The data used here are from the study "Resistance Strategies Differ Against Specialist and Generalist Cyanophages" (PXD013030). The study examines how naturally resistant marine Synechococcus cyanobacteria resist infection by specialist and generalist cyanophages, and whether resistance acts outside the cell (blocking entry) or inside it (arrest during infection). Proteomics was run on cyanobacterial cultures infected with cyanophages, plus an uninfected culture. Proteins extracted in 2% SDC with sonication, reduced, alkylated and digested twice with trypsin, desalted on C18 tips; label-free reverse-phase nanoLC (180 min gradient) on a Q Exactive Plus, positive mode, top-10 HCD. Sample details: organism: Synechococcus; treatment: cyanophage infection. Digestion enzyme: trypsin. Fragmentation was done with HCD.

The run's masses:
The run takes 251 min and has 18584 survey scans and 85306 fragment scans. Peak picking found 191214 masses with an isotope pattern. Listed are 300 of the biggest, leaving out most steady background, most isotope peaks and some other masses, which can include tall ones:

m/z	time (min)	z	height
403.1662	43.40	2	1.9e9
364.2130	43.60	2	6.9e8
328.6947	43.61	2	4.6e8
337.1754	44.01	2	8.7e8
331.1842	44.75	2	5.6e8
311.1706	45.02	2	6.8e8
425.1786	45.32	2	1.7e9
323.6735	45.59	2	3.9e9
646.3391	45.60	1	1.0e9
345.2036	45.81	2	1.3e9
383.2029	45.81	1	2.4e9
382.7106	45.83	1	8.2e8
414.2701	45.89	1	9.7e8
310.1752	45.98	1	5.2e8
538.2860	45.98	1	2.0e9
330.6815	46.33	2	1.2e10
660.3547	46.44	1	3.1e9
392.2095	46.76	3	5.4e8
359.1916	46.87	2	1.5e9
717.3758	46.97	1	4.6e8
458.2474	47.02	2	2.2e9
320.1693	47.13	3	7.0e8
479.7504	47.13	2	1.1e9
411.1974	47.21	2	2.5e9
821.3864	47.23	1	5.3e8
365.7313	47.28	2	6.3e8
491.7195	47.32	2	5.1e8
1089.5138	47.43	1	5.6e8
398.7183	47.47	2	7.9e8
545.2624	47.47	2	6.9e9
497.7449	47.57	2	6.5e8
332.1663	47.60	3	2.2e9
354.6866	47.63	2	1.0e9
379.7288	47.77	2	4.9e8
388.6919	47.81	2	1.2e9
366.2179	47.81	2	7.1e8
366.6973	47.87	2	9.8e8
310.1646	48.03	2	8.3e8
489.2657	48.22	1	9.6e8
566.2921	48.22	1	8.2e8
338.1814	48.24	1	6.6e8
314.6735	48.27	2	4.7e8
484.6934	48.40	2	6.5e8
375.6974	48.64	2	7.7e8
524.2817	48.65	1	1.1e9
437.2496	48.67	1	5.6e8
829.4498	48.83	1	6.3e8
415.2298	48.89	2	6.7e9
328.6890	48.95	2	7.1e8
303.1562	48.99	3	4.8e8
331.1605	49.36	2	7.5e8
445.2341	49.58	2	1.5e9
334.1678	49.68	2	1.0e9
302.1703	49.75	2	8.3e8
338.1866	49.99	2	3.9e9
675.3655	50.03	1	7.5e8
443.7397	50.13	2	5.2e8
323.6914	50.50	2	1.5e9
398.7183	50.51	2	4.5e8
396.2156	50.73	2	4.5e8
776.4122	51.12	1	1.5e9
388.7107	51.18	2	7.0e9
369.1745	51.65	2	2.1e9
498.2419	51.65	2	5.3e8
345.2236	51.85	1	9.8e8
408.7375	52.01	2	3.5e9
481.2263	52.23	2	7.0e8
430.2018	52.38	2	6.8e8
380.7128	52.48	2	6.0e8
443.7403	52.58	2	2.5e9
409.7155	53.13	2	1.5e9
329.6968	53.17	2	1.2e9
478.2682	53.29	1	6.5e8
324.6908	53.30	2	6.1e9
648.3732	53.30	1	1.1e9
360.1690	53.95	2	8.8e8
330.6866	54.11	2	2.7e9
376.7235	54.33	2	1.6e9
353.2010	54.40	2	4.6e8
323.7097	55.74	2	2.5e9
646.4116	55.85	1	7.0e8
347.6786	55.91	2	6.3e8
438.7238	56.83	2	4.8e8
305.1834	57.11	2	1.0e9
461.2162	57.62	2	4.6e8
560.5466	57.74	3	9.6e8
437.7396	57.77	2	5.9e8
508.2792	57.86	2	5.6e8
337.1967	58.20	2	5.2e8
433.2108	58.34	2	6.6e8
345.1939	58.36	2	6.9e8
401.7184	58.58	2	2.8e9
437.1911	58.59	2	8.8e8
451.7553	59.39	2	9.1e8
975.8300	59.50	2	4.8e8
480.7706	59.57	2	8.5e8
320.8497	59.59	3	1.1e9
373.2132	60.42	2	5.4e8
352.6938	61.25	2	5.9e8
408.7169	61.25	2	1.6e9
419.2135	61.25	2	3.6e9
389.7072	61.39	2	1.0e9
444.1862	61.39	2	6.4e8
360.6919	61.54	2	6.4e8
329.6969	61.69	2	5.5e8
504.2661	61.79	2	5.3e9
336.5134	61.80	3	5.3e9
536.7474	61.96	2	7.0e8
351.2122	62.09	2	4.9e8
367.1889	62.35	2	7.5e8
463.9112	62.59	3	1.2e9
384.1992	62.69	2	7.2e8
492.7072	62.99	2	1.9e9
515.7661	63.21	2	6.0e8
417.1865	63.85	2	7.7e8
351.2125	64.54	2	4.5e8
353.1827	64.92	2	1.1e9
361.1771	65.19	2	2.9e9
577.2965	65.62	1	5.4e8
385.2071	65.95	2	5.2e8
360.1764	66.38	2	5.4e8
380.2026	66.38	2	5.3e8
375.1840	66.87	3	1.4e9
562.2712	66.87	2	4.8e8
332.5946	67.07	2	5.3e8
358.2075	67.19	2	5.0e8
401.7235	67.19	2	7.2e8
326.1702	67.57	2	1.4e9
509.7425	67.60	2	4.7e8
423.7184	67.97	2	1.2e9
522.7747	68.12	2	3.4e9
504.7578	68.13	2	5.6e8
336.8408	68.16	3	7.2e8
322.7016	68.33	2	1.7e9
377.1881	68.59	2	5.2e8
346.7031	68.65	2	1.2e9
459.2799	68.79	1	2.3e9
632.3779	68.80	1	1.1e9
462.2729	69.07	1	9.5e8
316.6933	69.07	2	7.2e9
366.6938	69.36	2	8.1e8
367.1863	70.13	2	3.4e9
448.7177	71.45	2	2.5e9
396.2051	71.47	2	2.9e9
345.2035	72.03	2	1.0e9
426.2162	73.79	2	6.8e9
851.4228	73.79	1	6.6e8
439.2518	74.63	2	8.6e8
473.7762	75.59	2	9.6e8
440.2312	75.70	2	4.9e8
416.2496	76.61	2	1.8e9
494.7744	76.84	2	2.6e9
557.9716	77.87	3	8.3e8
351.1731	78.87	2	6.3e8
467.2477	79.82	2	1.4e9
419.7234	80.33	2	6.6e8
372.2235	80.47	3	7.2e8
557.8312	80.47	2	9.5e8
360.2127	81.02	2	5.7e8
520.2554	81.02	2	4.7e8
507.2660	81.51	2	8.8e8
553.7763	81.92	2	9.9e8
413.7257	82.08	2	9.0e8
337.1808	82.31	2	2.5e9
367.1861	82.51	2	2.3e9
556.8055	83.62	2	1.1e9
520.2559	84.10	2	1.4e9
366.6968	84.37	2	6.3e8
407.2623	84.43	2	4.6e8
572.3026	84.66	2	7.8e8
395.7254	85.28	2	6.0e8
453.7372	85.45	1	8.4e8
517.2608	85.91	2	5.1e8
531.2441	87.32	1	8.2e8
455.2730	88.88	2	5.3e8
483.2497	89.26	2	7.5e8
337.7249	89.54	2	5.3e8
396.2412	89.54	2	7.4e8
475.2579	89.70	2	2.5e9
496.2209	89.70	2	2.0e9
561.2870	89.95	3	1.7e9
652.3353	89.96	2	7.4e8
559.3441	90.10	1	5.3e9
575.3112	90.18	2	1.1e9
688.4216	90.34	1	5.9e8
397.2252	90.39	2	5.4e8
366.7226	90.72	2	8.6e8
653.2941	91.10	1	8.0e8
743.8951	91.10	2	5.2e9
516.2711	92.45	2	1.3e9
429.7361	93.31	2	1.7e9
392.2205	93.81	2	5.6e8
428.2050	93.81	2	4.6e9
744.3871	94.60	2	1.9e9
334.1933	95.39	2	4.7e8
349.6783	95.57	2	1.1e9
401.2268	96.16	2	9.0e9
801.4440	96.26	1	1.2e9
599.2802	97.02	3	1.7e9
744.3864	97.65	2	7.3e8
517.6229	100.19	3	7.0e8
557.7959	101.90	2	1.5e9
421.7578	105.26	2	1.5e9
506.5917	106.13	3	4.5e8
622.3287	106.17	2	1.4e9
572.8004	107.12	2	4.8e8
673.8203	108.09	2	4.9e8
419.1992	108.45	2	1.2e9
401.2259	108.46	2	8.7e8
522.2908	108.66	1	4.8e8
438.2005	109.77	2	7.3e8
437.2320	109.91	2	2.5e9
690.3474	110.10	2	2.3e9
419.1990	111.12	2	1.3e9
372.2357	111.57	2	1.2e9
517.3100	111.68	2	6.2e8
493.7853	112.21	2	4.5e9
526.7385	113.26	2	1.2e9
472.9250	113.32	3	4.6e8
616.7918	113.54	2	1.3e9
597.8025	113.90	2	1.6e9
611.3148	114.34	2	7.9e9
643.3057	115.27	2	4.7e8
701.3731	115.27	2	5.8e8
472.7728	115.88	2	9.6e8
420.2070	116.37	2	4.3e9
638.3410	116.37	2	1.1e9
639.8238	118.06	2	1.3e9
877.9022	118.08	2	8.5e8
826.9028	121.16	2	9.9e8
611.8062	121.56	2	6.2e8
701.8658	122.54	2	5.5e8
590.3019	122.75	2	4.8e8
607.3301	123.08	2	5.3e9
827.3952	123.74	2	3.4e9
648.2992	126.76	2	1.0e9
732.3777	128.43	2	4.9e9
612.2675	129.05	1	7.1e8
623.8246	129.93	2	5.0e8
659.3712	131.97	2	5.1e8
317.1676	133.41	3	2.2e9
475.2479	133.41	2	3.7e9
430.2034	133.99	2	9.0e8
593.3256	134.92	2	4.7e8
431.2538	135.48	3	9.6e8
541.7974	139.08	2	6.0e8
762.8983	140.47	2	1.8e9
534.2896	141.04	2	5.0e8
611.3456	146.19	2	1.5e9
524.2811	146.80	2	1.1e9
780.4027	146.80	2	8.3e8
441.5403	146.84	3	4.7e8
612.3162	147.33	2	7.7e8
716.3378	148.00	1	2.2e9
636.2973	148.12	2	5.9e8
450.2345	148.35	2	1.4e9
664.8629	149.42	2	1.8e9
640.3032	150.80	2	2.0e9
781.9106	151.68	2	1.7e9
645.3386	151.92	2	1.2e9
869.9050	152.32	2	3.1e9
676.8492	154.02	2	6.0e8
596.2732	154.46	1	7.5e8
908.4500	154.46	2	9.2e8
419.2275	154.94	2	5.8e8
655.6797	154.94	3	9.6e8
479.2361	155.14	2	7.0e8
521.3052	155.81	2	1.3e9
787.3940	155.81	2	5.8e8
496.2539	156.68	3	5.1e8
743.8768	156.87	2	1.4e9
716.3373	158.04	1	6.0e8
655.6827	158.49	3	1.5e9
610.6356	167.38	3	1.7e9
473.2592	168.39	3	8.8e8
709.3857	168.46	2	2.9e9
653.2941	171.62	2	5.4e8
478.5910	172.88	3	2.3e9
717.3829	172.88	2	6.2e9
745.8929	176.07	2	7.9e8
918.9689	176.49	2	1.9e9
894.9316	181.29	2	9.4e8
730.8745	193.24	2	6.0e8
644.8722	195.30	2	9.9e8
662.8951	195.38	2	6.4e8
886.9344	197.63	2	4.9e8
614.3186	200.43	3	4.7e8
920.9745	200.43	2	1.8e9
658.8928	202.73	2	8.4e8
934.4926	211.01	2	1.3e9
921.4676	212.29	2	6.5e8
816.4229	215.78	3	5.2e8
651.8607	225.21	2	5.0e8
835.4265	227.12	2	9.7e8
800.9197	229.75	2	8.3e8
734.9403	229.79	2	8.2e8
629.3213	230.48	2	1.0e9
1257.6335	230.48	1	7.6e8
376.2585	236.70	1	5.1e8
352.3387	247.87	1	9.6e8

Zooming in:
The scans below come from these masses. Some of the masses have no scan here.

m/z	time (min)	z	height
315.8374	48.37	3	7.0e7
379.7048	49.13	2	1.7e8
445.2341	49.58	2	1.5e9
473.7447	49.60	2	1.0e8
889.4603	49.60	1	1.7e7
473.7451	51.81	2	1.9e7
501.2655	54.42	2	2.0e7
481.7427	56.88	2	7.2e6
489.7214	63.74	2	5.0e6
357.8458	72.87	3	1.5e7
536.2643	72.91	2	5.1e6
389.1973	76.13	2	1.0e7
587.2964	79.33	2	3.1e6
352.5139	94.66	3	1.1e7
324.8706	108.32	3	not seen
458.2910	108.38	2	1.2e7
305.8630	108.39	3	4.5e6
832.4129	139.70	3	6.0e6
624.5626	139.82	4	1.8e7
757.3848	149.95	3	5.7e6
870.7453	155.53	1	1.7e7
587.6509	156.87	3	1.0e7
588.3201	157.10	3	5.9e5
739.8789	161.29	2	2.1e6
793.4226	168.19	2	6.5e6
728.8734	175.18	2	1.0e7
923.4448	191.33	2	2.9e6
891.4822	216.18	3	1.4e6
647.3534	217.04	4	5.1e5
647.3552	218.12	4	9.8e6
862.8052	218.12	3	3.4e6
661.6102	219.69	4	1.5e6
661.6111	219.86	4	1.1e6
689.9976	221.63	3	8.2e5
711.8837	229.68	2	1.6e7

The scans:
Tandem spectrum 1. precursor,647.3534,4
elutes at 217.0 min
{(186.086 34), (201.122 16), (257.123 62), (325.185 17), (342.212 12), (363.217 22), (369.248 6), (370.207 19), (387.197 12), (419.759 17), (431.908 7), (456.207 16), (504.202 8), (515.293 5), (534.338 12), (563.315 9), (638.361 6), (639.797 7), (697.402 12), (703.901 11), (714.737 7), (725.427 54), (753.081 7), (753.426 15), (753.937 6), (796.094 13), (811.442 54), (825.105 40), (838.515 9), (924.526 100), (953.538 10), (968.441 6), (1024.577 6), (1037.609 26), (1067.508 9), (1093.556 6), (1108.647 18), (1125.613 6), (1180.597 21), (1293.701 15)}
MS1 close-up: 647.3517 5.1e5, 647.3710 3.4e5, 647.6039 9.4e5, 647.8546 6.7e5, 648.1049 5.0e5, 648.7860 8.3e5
First choice: ISEDLWTHVVLPATADLPLKPDR - secure, 99%
Identified fragments:
  725.43 y6+
  825.11 y22+++
  363.22 y6++
  1180.60 b10+
  419.76 y7++
  456.21 internal-PATAD
  201.12 b2+
  1293.70 parent++
  796.09 y21+++
  387.20 y3+
  703.90 y13++
  953.54 y8+
  563.32 y10++
  838.52 y7+
  431.91 y12+++
  753.08 y20+++
  714.74 y19+++
  1024.58 y9+
  1125.61 y10+
  515.29 y4+

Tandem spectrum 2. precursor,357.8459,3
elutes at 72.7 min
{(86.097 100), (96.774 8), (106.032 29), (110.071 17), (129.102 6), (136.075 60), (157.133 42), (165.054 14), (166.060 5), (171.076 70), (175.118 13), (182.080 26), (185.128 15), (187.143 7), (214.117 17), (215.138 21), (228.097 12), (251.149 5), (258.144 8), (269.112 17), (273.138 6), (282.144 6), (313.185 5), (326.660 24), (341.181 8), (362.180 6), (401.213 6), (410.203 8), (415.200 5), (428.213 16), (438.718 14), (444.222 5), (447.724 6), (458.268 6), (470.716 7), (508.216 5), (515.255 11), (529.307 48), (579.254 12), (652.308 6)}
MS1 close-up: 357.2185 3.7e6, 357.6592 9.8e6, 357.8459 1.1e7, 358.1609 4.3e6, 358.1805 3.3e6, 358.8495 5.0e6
First choice: LEIHADAM(+15.99)R - secure, 98%
Identified fragments:
  86.10 immonium L/I
  215.14 a2+
  110.07 immonium H
  175.12 y1+
  579.25 y5+
  515.26 y5-CH4SO+
  470.72 y8-H2O++
  415.20 y7++
  444.22 y4-CH4SO+
  508.22 y4+

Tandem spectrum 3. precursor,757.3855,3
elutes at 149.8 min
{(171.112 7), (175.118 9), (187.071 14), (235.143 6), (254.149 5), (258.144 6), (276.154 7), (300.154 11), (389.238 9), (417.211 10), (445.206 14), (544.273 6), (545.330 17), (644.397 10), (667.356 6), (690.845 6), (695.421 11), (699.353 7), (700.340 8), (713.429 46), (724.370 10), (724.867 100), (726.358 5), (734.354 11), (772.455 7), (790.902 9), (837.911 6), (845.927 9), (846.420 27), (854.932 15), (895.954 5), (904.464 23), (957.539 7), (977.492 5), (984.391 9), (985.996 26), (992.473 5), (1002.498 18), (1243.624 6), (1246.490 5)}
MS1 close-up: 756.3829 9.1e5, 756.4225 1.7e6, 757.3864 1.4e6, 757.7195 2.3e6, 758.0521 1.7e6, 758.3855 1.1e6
First choice: EGIYVQLSHNGDGQQVGVIEK - secure, 99%
Identified fragments:
  846.42 y16-NH3++
  986.00 y18++
  904.46 y17++
  545.33 y5+
  854.93 y16++
  187.07 b2+
  445.21 b4-H2O+
  300.15 b3+
  734.35 y14++
  644.40 y6+
  389.24 y3+
  845.93 y16-H2O++
  790.90 y15++
  772.46 y7+
  171.11 internal-GI
  276.15 y2+
  957.54 y9+
  544.27 b5-H2O+
  1243.62 y12+
  690.85 y13++
  258.14 y2-H2O+
  895.95 y17-NH3++
  977.49 y18-NH3++

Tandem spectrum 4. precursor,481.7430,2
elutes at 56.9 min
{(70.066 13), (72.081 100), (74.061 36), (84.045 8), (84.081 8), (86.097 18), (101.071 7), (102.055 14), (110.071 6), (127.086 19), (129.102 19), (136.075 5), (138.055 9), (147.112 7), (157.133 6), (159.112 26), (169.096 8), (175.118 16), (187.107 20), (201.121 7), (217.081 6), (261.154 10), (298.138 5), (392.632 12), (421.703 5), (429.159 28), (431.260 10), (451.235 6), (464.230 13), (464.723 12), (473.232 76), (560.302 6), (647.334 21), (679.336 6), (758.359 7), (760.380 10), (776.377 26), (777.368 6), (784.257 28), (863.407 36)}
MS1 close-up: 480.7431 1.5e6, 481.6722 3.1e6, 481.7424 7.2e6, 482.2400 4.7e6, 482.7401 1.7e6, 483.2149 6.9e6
First choice: VSESEGLNK - secure, 99%
Identified fragments:
  72.08 immonium V
  473.23 parent-NH3++
  863.41 y8+
  776.38 y7+
  159.11 a2+
  647.33 y6+
  187.11 b2+
  129.10 y1-H2O+
  86.10 immonium L/I
  102.06 immonium E
  431.26 y4+
  261.15 y2+
  169.10 b2-H2O+
  84.05 immonium E-H2O
  84.08 immonium K-NH3
  147.11 y1+
  758.36 y7-H2O+
  560.30 y5+
  217.08 internal-SE
  298.14 b3-H2O+

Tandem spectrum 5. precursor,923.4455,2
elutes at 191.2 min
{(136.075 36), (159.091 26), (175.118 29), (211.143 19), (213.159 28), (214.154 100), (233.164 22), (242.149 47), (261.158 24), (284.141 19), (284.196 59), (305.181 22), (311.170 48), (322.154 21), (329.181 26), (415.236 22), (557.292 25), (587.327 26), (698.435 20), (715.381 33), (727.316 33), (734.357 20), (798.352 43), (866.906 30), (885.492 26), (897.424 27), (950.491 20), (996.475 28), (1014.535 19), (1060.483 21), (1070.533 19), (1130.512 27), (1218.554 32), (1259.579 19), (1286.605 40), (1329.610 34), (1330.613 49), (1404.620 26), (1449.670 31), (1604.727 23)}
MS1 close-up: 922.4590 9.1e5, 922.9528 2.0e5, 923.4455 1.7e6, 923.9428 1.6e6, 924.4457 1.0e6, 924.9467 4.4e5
First choice: LPWYSESVDSTYLTGK - probable, 90%
Identified fragments:
  1286.61 y12+
  136.08 immonium Y
  1449.67 y13+
  866.91 y15++
  159.09 immonium W
  305.18 y3+
  211.14 b2+
  1070.53 y10+

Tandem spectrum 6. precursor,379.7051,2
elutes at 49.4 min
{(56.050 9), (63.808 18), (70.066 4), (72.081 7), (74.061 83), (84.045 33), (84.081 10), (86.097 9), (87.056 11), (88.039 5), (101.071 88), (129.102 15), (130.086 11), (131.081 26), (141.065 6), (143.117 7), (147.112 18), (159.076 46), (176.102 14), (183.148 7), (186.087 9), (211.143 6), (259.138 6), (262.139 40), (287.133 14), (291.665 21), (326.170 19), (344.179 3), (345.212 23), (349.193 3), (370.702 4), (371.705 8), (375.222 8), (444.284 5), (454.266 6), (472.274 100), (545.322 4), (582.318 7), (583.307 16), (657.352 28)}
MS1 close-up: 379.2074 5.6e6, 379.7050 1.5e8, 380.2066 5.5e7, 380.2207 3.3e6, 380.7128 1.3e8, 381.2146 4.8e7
First choice: TGQPLDK - secure, 99%
Identified fragments:
  472.27 y4+
  101.07 immonium Q
  74.06 a1+
  159.08 b2+
  262.14 y2+
  84.05 immonium Q-NH3
  657.35 y6+
  131.08 a2+
  291.67 y5-H2O++
  326.17 internal-PLD
  147.11 y1+
  583.31 y5-NH3+
  129.10 y1-H2O+
  287.13 b3+
  130.09 y1-NH3+
  84.08 immonium K-NH3
  86.10 immonium L/I
  186.09 internal-GQ
  375.22 y3+
  582.32 y5-H2O+
  183.15 internal-PL-CO
  259.14 a3+
  211.14 internal-PL
  141.07 b2-H2O+
  454.27 y4-H2O+
  88.04 immonium D
  70.07 immonium P
  370.70 parent-H2O++

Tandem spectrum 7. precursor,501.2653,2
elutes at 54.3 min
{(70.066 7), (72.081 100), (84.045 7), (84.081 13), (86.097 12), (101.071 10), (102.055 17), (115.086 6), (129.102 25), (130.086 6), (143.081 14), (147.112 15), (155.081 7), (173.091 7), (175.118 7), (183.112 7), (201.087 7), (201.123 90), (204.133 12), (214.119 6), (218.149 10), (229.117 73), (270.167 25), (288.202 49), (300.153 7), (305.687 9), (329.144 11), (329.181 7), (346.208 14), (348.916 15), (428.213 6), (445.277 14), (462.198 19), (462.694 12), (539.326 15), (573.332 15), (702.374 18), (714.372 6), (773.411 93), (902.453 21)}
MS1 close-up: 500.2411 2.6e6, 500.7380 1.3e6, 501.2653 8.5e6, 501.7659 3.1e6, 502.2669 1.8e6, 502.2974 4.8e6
First choice: VEAEQVQAK - secure, 99%
Identified fragments:
  72.08 immonium V
  773.41 y7+
  201.12 a2+
  229.12 b2+
  129.10 y1-H2O+
  902.45 y8+
  702.37 y6+
  102.06 immonium E
  573.33 y5+
  147.11 y1+
  445.28 y4+
  346.21 y3+
  84.08 immonium K-NH3
  329.14 internal-AEQ
  218.15 y2+
  101.07 immonium Q
  201.09 internal-EA
  84.05 immonium E-H2O
  300.15 b3+
  329.18 y3-NH3+
  173.09 internal-EA-CO
  130.09 y1-NH3+
  428.21 internal-AEQV

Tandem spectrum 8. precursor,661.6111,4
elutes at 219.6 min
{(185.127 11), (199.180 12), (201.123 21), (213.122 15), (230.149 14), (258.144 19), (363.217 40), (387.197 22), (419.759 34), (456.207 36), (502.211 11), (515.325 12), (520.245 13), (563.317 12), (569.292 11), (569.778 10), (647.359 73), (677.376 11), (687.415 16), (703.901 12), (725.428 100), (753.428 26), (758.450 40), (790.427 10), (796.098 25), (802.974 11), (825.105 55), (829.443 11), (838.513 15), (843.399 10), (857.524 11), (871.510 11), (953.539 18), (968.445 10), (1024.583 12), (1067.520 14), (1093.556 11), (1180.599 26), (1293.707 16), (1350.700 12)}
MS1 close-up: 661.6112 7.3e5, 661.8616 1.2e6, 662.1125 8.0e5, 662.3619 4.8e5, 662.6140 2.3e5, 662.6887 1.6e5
First choice: (+57.02)-ISEDLWTHVVLPATADLPLKPDR - outside chance, 35%; else ISE(+57.02)DLWTHVVLPATADLPLKPDR - outside chance, 25%; else ISED(+57.02)LWTHVVLPATADLPLKPDR - outside chance, 20%
Identified fragments (best match):
  725.43 y6+
  647.36 y12++
  825.11 y22+++
  363.22 y6++
  456.21 internal-PATAD
  419.76 y7++
  796.10 y21+++
  387.20 y3+
  258.14 b2+
  953.54 y8+
  1293.71 y12+
  838.51 y7+
  230.15 a2+
  520.25 b8++
  703.90 y13++
  1024.58 y9+
  1350.70 b11+
  563.32 y10++
  502.21 b4+
  569.29 internal-PATADL
  802.97 y15++
  569.78 b9++

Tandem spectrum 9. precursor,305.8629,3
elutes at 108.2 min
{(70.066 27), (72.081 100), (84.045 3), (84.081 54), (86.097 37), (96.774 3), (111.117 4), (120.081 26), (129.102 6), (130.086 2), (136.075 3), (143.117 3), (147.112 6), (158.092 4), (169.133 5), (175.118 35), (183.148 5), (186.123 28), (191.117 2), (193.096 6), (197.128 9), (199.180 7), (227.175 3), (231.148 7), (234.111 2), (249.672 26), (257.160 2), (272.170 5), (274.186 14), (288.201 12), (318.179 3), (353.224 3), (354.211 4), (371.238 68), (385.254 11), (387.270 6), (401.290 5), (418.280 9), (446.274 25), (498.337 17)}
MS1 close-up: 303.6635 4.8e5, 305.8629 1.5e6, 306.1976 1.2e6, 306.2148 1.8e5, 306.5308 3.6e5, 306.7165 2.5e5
First choice: KLGFVPVR - secure, 99%
Identified fragments:
  72.08 immonium V
  371.24 y3+
  84.08 immonium K-NH3
  86.10 immonium L/I
  175.12 y1+
  186.12 y3++
  70.07 immonium P
  120.08 immonium F
  446.27 b4+
  274.19 y2+
  197.13 internal-VP
  418.28 a4+
  169.13 internal-VP-CO
  354.21 y3-NH3+
  158.09 y1-NH3+
  318.18 internal-LGF
  257.16 y2-NH3+

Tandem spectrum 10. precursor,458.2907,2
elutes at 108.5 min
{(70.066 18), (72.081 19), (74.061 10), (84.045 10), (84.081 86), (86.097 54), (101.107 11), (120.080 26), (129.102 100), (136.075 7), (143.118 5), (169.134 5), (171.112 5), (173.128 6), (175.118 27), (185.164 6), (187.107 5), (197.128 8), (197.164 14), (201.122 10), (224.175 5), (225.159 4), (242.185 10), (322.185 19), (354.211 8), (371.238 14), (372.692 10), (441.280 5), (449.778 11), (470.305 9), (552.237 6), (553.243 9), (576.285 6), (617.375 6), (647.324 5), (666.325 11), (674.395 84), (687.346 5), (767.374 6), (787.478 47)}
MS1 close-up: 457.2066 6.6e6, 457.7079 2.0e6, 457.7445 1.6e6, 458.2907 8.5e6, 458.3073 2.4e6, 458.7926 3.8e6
First choice: KLGFVPVR - secure, 99%
Identified fragments:
  84.08 immonium K-NH3
  674.40 y6+
  86.10 immonium L/I
  787.48 y7+
  175.12 y1+
  120.08 immonium F
  72.08 immonium V
  70.07 immonium P
  371.24 y3+
  449.78 parent-NH3++
  101.11 a1+
  242.19 b2+
  470.31 y4+
  354.21 y3-NH3+
  197.13 internal-VP
  617.38 y5+
  224.18 b2-H2O+
  143.12 internal-LG-CO
  171.11 internal-LG
  169.13 internal-VP-CO
  225.16 b2-NH3+

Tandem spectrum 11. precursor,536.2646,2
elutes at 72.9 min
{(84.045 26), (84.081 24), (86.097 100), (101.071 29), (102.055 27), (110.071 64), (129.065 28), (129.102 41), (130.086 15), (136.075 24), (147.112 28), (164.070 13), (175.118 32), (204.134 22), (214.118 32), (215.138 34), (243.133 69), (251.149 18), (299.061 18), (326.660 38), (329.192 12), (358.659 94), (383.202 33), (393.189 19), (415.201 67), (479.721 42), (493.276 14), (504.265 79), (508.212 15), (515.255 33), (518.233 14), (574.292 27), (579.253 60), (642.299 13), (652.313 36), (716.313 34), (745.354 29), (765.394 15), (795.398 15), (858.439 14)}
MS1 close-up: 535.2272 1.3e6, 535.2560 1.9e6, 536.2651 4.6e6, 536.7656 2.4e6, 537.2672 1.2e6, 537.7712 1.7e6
The same neutral mass as scan 2, in a different charge state and at about the same time. The peaks in common include that scan's y1+, y4+, y5+ and y7++.
First choice: LEIHADAM(+15.99)R - secure, 99%
Identified fragments:
  86.10 immonium L/I
  358.66 y6++
  504.27 parent-CH4SO++
  243.13 b2+
  415.20 y7++
  110.07 immonium H
  579.25 y5+
  479.72 y8++
  326.66 y6-CH4SO++
  652.31 y6-CH4SO+
  215.14 a2+
  716.31 y6+
  515.26 y5-CH4SO+
  383.20 y7-CH4SO++
  175.12 y1+
  102.06 immonium E
  84.05 immonium E-H2O
  393.19 y3+
  251.15 internal-IH
  508.21 y4+
  765.39 y7-CH4SO+
  493.28 b4+
  329.19 y3-CH4SO+

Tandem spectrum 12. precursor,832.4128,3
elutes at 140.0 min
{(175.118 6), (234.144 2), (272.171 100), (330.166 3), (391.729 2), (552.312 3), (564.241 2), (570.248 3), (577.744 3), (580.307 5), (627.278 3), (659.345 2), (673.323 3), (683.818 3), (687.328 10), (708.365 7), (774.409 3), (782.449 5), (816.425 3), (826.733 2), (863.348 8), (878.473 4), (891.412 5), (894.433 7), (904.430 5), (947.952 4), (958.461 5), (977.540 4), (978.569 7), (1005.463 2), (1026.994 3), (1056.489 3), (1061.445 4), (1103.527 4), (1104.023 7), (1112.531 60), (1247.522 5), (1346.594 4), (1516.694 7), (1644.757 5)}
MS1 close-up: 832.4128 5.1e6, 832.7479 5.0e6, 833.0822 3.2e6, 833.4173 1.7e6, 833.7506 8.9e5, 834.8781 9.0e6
First choice: unknown

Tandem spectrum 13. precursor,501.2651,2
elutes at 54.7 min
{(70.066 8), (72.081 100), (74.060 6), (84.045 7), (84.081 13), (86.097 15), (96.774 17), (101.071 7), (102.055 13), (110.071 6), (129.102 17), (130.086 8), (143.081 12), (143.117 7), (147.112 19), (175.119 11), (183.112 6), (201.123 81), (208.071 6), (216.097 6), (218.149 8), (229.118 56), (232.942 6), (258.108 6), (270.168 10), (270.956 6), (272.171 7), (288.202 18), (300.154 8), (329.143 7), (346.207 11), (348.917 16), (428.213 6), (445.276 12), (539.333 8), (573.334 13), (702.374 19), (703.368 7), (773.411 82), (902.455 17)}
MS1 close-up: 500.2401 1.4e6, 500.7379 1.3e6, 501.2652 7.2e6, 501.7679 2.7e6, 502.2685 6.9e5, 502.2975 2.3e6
Same precursor as scan 7 and at about the same time. Shared peaks include scan 7's y1+, y2+, y3+, y4+, y5+, y6+, y7+ and y8+.
First choice: VEAEQVQAK - secure, 99%
Identified fragments:
  72.08 immonium V
  773.41 y7+
  201.12 a2+
  229.12 b2+
  702.37 y6+
  147.11 y1+
  902.46 y8+
  129.10 y1-H2O+
  102.06 immonium E
  84.08 immonium K-NH3
  573.33 y5+
  445.28 y4+
  346.21 y3+
  300.15 b3+
  218.15 y2+
  130.09 y1-NH3+
  101.07 immonium Q
  329.14 internal-AEQ
  84.05 immonium E-H2O
  428.21 internal-AEQV
  258.11 internal-EQ

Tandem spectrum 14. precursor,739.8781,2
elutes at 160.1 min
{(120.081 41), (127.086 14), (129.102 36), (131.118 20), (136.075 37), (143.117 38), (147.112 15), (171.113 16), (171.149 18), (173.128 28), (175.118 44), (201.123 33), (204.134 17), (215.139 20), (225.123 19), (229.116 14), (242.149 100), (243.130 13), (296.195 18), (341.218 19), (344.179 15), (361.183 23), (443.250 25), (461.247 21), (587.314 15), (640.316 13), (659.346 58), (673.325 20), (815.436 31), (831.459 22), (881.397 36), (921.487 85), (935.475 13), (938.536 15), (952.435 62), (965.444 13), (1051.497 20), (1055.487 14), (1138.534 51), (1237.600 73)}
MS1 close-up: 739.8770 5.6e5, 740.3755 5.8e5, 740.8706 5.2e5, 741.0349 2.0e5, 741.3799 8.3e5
First choice: IQVSVAYELDGER - secure, 99%
Identified fragments:
  242.15 b2+
  1237.60 y11+
  952.44 y8+
  1138.53 y10+
  175.12 y1+
  143.12 internal-VA-CO
  136.08 immonium Y
  881.40 y7+
  201.12 internal-LD-CO
  361.18 y3+
  1051.50 y9+
  341.22 b3+
  225.12 b2-NH3+
  171.11 internal-VA
  229.12 internal-LD

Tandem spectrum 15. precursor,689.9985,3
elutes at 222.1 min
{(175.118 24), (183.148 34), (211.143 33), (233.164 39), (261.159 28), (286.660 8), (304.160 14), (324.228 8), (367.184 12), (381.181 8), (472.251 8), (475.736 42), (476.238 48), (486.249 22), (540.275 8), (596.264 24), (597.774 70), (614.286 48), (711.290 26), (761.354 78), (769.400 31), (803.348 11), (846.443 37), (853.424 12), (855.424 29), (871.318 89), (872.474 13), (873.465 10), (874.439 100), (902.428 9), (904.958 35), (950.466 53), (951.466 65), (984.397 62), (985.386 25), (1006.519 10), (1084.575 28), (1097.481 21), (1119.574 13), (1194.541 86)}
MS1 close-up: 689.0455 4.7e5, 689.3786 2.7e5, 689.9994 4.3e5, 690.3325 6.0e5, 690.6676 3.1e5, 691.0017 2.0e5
First choice: GRDGIDFLPLIC(+57.02)DYEER - secure, 99%
Identified fragments:
  874.44 b8+
  871.32 y6+
  1194.54 y9+
  761.35 b7+
  597.77 y9++
  984.40 y7+
  614.29 b6+
  233.16 internal-FL-CO
  846.44 a8+
  183.15 internal-LP-CO
  211.14 internal-LP
  1084.58 b10+
  261.16 internal-FL
  711.29 y5+
  175.12 y1+
  596.26 y4+
  486.25 b9++
  1097.48 y8+
  304.16 y2+
  324.23 internal-LPL
  381.18 b7++

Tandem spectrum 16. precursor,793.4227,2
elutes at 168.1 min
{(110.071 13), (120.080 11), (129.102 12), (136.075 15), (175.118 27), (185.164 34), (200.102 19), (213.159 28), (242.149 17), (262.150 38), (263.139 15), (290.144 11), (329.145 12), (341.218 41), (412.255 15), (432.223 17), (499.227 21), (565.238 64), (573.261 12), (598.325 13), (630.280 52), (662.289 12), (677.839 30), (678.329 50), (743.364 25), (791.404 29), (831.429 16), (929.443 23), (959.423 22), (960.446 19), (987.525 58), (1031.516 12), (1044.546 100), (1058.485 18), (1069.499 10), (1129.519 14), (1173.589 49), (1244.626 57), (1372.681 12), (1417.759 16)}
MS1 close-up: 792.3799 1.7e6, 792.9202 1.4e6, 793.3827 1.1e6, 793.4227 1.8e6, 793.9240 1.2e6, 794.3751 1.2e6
First choice: VLQAEGPVLIGMDSR selected as M+1 - secure, 99%
Identified fragments:
  1044.55 y10+
  565.24 y5+
  987.53 y9+
  1244.63 y12+
  1173.59 y11+
  341.22 b3+
  262.15 y2+
  185.16 a2+
  677.84 y13-H2O++
  791.40 y7+
  213.16 b2+
  175.12 y1+
  200.10 internal-QA
  242.15 internal-LQ
  412.26 b4+
  329.15 internal-QAE
  1372.68 y13+

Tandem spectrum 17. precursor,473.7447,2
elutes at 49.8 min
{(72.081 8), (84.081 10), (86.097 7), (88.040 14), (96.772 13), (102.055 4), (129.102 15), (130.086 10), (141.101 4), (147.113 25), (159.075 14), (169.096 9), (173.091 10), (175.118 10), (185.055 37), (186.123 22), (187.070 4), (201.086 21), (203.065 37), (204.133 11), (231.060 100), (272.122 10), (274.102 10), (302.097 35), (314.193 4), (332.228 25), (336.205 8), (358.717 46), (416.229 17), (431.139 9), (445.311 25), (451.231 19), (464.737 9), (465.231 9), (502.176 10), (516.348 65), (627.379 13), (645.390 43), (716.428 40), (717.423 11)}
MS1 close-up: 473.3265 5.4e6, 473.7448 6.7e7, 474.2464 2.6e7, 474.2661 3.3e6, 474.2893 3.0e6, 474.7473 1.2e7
First choice: DDAEALK(+57.02)K - favoured, 75%
Identified fragments:
  231.06 b2+
  516.35 y4+
  358.72 y6++
  645.39 y5+
  716.43 y6+
  203.07 a2+
  302.10 b3+
  332.23 y2+
  147.11 y1+
  445.31 y3+
  201.09 internal-AE
  416.23 y7++
  129.10 y1-H2O+
  159.08 internal-DA-CO
  88.04 a1+
  627.38 y5-H2O+
  173.09 internal-AE-CO
  84.08 immonium K-NH3
  130.09 y1-NH3+
  502.18 b5+
  274.10 a3+
  272.12 internal-AEA
  431.14 b4+
  465.23 parent-NH3++
  464.74 parent-H2O++
  86.10 immonium L/I
  314.19 y5-H2O++
  187.07 internal-DA
  102.06 immonium E

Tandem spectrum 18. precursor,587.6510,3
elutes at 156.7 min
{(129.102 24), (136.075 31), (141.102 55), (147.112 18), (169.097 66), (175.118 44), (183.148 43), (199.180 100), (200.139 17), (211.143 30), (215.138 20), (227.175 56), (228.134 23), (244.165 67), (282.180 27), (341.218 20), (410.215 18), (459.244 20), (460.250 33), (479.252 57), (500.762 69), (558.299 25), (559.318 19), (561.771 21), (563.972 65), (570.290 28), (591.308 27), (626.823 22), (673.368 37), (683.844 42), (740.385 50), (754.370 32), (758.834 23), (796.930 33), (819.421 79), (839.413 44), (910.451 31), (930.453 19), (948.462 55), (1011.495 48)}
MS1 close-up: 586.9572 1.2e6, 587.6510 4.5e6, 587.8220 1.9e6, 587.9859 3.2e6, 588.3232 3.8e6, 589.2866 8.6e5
First choice: APLLNLQTAGSHWQPK - secure, 99%
Identified fragments:
  244.17 y2+
  169.10 b2+
  563.97 y15+++
  141.10 a2+
  740.39 y13++
  1011.50 y9+
  839.41 y7+
  683.84 y12++
  796.93 y14++
  910.45 y8+
  282.18 b3+
  558.30 y4+
  129.10 y1-H2O+
  626.82 y11++
  561.77 y10-NH3++
  341.22 internal-LLN
  147.11 y1+

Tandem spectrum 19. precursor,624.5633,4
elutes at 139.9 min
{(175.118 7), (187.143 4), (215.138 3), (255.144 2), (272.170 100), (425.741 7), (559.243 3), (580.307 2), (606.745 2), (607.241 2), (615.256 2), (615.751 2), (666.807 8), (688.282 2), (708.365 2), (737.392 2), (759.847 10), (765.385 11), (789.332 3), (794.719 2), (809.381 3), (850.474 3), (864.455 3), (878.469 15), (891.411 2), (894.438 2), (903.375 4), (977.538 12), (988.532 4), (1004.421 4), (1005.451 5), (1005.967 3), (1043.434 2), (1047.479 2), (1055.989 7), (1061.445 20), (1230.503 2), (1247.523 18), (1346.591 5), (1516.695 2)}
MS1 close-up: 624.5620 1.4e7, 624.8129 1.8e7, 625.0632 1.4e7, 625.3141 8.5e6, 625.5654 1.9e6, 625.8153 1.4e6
First choice: not identified

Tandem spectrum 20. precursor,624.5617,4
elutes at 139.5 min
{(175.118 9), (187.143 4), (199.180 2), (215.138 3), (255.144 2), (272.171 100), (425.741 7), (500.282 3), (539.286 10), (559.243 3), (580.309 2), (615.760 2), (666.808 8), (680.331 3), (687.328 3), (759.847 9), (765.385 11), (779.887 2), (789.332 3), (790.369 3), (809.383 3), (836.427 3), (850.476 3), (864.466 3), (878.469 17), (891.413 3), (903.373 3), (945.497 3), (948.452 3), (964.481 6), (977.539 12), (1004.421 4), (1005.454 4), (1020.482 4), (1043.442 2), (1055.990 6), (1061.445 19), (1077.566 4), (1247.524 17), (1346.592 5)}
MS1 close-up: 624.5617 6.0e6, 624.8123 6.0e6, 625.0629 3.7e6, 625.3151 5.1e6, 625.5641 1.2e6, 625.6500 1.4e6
First choice: unassigned

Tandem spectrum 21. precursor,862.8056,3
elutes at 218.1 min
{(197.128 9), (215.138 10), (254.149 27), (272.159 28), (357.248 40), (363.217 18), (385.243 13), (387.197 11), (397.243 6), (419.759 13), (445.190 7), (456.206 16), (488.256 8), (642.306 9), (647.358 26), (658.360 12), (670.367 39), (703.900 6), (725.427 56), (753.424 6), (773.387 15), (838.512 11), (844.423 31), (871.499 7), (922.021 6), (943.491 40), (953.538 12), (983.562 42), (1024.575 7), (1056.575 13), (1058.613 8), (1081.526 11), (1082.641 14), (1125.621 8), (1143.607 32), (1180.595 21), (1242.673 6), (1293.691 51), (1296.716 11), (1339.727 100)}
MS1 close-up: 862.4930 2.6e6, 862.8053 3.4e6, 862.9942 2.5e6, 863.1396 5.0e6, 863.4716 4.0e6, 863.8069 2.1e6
Same neutral mass as scan 1, in a different charge state. Shared peaks include that scan's y6+, y6++, y7+, y7++, y8+, y9+, y10+ and y13++.
First choice: ISEDLWTHVVLPATADLPLKPDR - probable, 90%
Identified fragments:
  725.43 y6+
  1293.69 parent++
  1180.60 b10+
  363.22 y6++
  456.21 internal-PATAD
  419.76 y7++
  953.54 y8+
  1081.53 b9+
  838.51 y7+
  387.20 y3+
  1125.62 y10+
  871.50 y16++
  1024.58 y9+
  445.19 b4+
  922.02 y17++
  703.90 y13++

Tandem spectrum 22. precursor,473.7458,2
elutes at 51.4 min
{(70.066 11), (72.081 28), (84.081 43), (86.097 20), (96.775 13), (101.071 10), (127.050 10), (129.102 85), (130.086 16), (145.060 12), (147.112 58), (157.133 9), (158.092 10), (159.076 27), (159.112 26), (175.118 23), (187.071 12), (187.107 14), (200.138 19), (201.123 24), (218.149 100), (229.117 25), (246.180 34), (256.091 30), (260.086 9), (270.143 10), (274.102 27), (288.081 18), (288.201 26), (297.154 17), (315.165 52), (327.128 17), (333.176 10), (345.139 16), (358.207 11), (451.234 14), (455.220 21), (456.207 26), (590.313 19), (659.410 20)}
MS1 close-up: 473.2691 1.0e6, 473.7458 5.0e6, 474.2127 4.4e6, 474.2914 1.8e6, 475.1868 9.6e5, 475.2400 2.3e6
First choice: (+57.02)-DDAEALKK - outside chance, 15%; else DD(+57.02)AEALKK - outside chance, 5%; else D(+57.02)DAEALKK - outside chance, 5%
Identified fragments (best match):
  129.10 y1-H2O+
  147.11 y1+
  84.08 immonium K-NH3
  659.41 y6+
  86.10 immonium L/I
  288.08 b2+
  130.09 y1-NH3+
  145.06 a1+
  260.09 a2+

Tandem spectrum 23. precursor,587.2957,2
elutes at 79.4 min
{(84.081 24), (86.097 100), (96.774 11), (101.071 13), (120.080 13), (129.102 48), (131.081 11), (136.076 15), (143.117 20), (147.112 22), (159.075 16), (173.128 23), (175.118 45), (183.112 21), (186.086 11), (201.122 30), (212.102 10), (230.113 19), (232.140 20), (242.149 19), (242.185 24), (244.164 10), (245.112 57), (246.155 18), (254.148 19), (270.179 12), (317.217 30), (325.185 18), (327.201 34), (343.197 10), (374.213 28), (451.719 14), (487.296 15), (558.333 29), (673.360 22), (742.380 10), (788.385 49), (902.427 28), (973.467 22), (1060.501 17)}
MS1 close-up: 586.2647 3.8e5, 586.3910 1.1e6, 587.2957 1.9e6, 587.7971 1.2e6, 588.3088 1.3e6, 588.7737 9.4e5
First choice: LSANDDAIAQR - favoured, 75%
Identified fragments:
  86.10 immonium L/I
  788.39 y7+
  175.12 y1+
  201.12 b2+
  558.33 y5+
  374.21 y3+
  902.43 y8+
  173.13 a2+
  673.36 y6+
  973.47 y9+
  183.11 b2-H2O+
  254.15 b3-H2O+
  1060.50 y10+
  159.08 internal-SA
  487.30 y4+
  451.72 y8++
  101.07 immonium Q
  186.09 internal-AN
  131.08 internal-SA-CO
  244.16 a3+

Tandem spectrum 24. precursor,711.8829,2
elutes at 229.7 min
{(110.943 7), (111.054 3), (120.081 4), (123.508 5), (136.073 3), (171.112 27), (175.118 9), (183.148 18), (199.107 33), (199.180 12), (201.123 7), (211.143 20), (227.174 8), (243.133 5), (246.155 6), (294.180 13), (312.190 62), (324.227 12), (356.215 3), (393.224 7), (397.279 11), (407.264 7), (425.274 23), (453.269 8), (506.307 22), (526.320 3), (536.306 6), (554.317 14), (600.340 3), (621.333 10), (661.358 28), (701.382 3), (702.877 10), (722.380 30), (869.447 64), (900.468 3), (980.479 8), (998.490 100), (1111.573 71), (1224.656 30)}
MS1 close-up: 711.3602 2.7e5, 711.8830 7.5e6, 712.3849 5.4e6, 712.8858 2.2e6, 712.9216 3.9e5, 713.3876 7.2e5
First choice: TPLLEFTDLFAR - secure, 99%
Identified fragments:
  998.49 y8+
  1111.57 y9+
  869.45 y7+
  312.19 b3+
  199.11 b2+
  722.38 y6+
  1224.66 y10+
  661.36 y11++
  171.11 a2+
  425.27 b4+
  506.31 y4+
  211.14 internal-PL
  183.15 internal-PL-CO
  554.32 b5+
  294.18 b3-H2O+
  324.23 internal-PLL
  199.18 internal-LL-CO
  397.28 a4+
  621.33 y5+
  702.88 parent-H2O++
  175.12 y1+
  980.48 y8-H2O+
  227.17 internal-LL
  453.27 internal-PLLE
  407.26 b4-H2O+
  393.22 y3+
  246.16 y2+
  536.31 b5-H2O+
  243.13 internal-LE
  120.08 immonium F
  356.22 internal-LLE
  526.32 a5+
  701.38 b6+
  600.34 internal-PLLEF

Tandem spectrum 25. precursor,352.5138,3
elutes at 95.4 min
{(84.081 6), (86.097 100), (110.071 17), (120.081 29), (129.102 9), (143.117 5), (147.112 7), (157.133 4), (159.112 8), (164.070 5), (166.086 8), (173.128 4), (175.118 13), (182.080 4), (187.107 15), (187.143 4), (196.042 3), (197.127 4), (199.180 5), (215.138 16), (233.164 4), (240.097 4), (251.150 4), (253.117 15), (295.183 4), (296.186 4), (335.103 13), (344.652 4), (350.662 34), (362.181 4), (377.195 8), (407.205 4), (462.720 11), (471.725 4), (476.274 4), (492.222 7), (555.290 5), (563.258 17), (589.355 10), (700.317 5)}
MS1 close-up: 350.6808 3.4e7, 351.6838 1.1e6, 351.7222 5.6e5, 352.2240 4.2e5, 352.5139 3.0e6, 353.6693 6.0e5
Against scan 11, this peptide measures about 16.00 Da lighter. Recurring here: scan 11's y1+. Shifted by that mass, divided by the ion's charge: scan 11's y3+ to 377.20, y4+ to 492.22, y5+ to 563.26, y6+ to 700.32, y6++ to 350.66.
First choice: LEIHADAMR - secure, 99%
Identified fragments:
  86.10 immonium L/I
  350.66 y6++
  563.26 y5+
  110.07 immonium H
  215.14 a2+
  175.12 y1+
  462.72 y8-H2O++
  377.20 y3+
  492.22 y4+
  700.32 y6+
  407.21 y7++
  471.73 y8++
  251.15 internal-IH

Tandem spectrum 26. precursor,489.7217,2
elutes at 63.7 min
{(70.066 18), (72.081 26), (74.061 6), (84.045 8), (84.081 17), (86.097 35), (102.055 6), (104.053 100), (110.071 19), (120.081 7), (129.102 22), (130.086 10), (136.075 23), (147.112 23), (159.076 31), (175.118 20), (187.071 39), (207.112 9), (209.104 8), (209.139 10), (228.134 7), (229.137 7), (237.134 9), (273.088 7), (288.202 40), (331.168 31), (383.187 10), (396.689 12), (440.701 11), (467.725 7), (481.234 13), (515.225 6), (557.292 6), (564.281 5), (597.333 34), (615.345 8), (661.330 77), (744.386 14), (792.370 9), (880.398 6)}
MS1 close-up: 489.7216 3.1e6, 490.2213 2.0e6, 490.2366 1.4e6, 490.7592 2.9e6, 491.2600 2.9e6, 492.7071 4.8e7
First choice: DAMPNM(+15.99)GVK - secure, 99%
Identified fragments:
  104.05 immonium M
  661.33 y6+
  187.07 b2+
  597.33 y6-CH4SO+
  331.17 y6++
  159.08 a2+
  72.08 immonium V
  147.11 y1+
  129.10 y1-H2O+
  70.07 immonium P
  84.08 immonium K-NH3
  396.69 y7++
  130.09 y1-NH3+
  792.37 y7+
  515.23 internal-PNM(+15.99)GV
  564.28 y5+

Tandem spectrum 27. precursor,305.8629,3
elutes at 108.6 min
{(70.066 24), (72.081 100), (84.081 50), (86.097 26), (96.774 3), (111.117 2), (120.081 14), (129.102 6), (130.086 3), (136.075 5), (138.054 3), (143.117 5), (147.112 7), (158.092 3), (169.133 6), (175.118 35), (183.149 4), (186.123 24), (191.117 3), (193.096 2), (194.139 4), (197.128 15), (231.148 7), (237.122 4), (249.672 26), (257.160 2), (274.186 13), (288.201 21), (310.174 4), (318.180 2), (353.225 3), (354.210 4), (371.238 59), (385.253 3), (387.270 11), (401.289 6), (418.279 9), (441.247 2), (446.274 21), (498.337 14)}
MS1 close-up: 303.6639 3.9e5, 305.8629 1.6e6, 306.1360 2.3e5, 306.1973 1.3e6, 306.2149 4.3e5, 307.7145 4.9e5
Same precursor as scan 9 and at about the same time. Recurring here: that scan's b4+, y1+, y2+, y3+ and y3++.
First choice: KLGFVPVR - secure, 99%
Identified fragments:
  72.08 immonium V
  371.24 y3+
  84.08 immonium K-NH3
  175.12 y1+
  86.10 immonium L/I
  70.07 immonium P
  186.12 y3++
  446.27 b4+
  197.13 internal-VP
  120.08 immonium F
  274.19 y2+
  418.28 a4+
  169.13 internal-VP-CO
  354.21 y3-NH3+
  158.09 y1-NH3+
  353.23 y3-H2O+
  257.16 y2-NH3+
  318.18 internal-LGF

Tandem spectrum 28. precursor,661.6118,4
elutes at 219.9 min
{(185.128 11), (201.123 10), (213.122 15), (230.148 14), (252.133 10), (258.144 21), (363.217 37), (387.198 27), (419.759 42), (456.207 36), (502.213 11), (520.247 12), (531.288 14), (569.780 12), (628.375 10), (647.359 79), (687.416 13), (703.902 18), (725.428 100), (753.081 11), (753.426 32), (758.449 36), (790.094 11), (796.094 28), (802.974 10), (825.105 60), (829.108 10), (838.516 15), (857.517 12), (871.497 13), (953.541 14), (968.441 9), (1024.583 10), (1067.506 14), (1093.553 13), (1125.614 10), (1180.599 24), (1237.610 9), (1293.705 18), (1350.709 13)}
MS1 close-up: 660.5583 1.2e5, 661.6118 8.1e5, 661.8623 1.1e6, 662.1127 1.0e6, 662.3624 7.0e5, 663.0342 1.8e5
First choice: (+57.02)-ISEDLWTHVVLPATADLPLKPDR - uncertain, 40%; else ISE(+57.02)DLWTHVVLPATADLPLKPDR - outside chance, 20%; else ISED(+57.02)LWTHVVLPATADLPLKPDR - outside chance, 15%
Identified fragments (best match):
  725.43 y6+
  647.36 y12++
  825.11 y22+++
  419.76 y7++
  363.22 y6++
  456.21 internal-PATAD
  753.43 y14++
  796.09 y21+++
  387.20 y3+
  258.14 b2+
  703.90 y13++
  1293.71 y12+
  838.52 y7+
  953.54 y8+
  230.15 a2+
  1350.71 b11+
  871.50 y16++
  520.25 b8++
  569.78 b9++
  753.08 b20+++
  502.21 b4+
  1024.58 y9+
  1125.61 y10+
  802.97 y15++
  628.38 y5+
  1237.61 b10+

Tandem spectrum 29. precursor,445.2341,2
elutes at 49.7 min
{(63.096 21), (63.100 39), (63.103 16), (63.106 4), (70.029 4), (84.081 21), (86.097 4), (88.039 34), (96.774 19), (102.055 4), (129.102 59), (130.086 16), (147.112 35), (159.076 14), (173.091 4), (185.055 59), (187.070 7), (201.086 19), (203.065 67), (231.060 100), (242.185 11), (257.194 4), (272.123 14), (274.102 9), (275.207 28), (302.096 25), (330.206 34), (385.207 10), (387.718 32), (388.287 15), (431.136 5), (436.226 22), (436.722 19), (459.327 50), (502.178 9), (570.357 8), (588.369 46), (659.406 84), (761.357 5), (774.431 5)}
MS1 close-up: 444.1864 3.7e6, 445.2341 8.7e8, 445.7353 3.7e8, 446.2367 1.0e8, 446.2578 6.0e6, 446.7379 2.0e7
First choice: DDAEALKK - secure, 99%
Identified fragments:
  231.06 b2+
  659.41 y6+
  203.07 a2+
  129.10 y1-H2O+
  459.33 y4+
  588.37 y5+
  147.11 y1+
  330.21 y6++
  88.04 a1+
  387.72 y7++
  275.21 y2+
  302.10 b3+
  436.23 parent-H2O++
  84.08 immonium K-NH3
  201.09 internal-AE
  436.72 parent-NH3++
  130.09 y1-NH3+
  388.29 y3+
  272.12 internal-AEA
  159.08 internal-DA-CO
  242.19 internal-LK
  385.21 internal-AEAL
  274.10 a3+
  502.18 b5+
  570.36 y5-H2O+
  187.07 internal-DA
  431.14 b4+
  774.43 y7+
  102.06 immonium E
  86.10 immonium L/I
  257.19 y2-H2O+
  173.09 internal-AE-CO

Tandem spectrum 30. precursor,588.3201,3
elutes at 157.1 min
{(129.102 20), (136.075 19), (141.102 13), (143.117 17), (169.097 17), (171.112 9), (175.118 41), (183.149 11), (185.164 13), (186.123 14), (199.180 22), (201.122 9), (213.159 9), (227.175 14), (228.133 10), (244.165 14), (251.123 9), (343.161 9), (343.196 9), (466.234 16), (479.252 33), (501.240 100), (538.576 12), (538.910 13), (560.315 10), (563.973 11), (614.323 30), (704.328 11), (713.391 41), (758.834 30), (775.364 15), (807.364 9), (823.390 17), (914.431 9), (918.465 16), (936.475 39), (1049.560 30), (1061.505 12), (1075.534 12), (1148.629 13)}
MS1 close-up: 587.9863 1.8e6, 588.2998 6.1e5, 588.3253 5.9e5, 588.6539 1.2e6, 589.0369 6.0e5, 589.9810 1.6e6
First choice: unknown

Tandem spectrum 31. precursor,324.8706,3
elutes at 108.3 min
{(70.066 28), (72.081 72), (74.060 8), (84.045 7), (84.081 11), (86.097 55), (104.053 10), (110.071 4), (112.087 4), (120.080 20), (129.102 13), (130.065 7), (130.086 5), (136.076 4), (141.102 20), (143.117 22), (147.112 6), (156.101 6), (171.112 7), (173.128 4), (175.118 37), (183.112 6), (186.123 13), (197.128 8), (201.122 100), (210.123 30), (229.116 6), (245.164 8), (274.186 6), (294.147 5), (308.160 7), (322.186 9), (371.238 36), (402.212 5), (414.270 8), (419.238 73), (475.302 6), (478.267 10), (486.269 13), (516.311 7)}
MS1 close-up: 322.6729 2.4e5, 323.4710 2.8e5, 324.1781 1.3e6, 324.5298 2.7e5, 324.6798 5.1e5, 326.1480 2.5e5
First choice: K(+57.02)LGFVPVR - outside chance, 15%; else (+57.02)-KLGFVPVR - outside chance, 10%
Identified fragments (best match):
  72.08 immonium V
  86.10 immonium L/I
  175.12 y1+
  371.24 y3+
  70.07 immonium P
  143.12 internal-LG-CO
  120.08 immonium F
  141.10 b2-H2O++
  186.12 y3++
  486.27 b4-NH3+
  197.13 internal-VP
  171.11 internal-LG
  274.19 y2+
  112.09 immonium R-NH3

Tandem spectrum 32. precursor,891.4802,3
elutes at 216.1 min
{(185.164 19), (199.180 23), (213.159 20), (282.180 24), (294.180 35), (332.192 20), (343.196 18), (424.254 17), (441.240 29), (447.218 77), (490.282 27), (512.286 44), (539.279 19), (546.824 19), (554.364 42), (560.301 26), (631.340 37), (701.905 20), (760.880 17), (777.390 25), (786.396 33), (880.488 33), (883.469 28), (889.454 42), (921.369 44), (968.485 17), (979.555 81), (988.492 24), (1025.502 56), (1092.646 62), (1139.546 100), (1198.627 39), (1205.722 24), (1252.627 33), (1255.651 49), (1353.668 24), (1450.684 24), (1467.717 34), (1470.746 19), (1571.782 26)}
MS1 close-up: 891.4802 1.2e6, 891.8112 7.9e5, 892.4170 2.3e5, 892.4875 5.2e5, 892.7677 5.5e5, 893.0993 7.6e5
First choice: IK(+57.02)AALPDGGVIINTLNGDQNVAFFK - uncertain, 60%; else (+57.02)-IKAALPDGGVIINTLNGDQNVAFFK - outside chance, 10%
Identified fragments (best match):
  1139.55 y10+
  979.56 b10+
  1092.65 b11+
  1025.50 y9+
  512.29 y4+
  554.36 b5+
  294.18 y2+
  1467.72 y13+
  880.49 b9+
  1252.63 y11+
  490.28 b10++
  1450.68 y13-NH3+
  1353.67 y12+
  1205.72 b12+
  282.18 b2-NH3+
  213.16 internal-VI
  701.91 b14-H2O++
  185.16 internal-VI-CO
  546.82 b11++
  539.28 internal-PDGGVI
  968.49 y8+
  424.25 b4-NH3+

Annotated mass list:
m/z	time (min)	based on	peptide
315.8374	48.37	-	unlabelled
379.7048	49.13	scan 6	TGQPLDK
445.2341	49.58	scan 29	DDAEALKK
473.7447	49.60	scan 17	DDAEALK(+57.02)K (uncertain)
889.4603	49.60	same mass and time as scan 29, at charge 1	DDAEALKK
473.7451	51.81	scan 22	(+57.02)-DDAEALKK (only a guess)
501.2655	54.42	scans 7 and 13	VEAEQVQAK
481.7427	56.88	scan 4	VSESEGLNK
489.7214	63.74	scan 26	DAMPNM(+15.99)GVK
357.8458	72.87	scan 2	LEIHADAM(+15.99)R
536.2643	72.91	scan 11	LEIHADAM(+15.99)R
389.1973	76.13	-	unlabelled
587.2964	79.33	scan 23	LSANDDAIAQR (uncertain)
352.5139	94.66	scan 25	LEIHADAMR
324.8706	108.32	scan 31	K(+57.02)LGFVPVR (only a guess)
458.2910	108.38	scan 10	KLGFVPVR
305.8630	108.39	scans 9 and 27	KLGFVPVR
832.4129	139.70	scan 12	unlabelled
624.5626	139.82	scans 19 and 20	unlabelled
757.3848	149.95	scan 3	EGIYVQLSHNGDGQQVGVIEK
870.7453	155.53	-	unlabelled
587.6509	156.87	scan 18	APLLNLQTAGSHWQPK
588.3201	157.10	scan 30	unlabelled
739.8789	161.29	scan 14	IQVSVAYELDGER
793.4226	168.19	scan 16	VLQAEGPVLIGMDSR selected as M+1
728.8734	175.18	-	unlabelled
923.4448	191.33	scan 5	LPWYSESVDSTYLTGK
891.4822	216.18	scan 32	IK(+57.02)AALPDGGVIINTLNGDQNVAFFK (uncertain)
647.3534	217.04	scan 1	ISEDLWTHVVLPATADLPLKPDR
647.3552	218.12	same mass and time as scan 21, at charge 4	ISEDLWTHVVLPATADLPLKPDR
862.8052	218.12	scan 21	ISEDLWTHVVLPATADLPLKPDR
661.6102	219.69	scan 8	(+57.02)-ISEDLWTHVVLPATADLPLKPDR (only a guess)
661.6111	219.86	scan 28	(+57.02)-ISEDLWTHVVLPATADLPLKPDR (only a guess)
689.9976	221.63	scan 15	GRDGIDFLPLIC(+57.02)DYEER
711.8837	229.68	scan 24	TPLLEFTDLFAR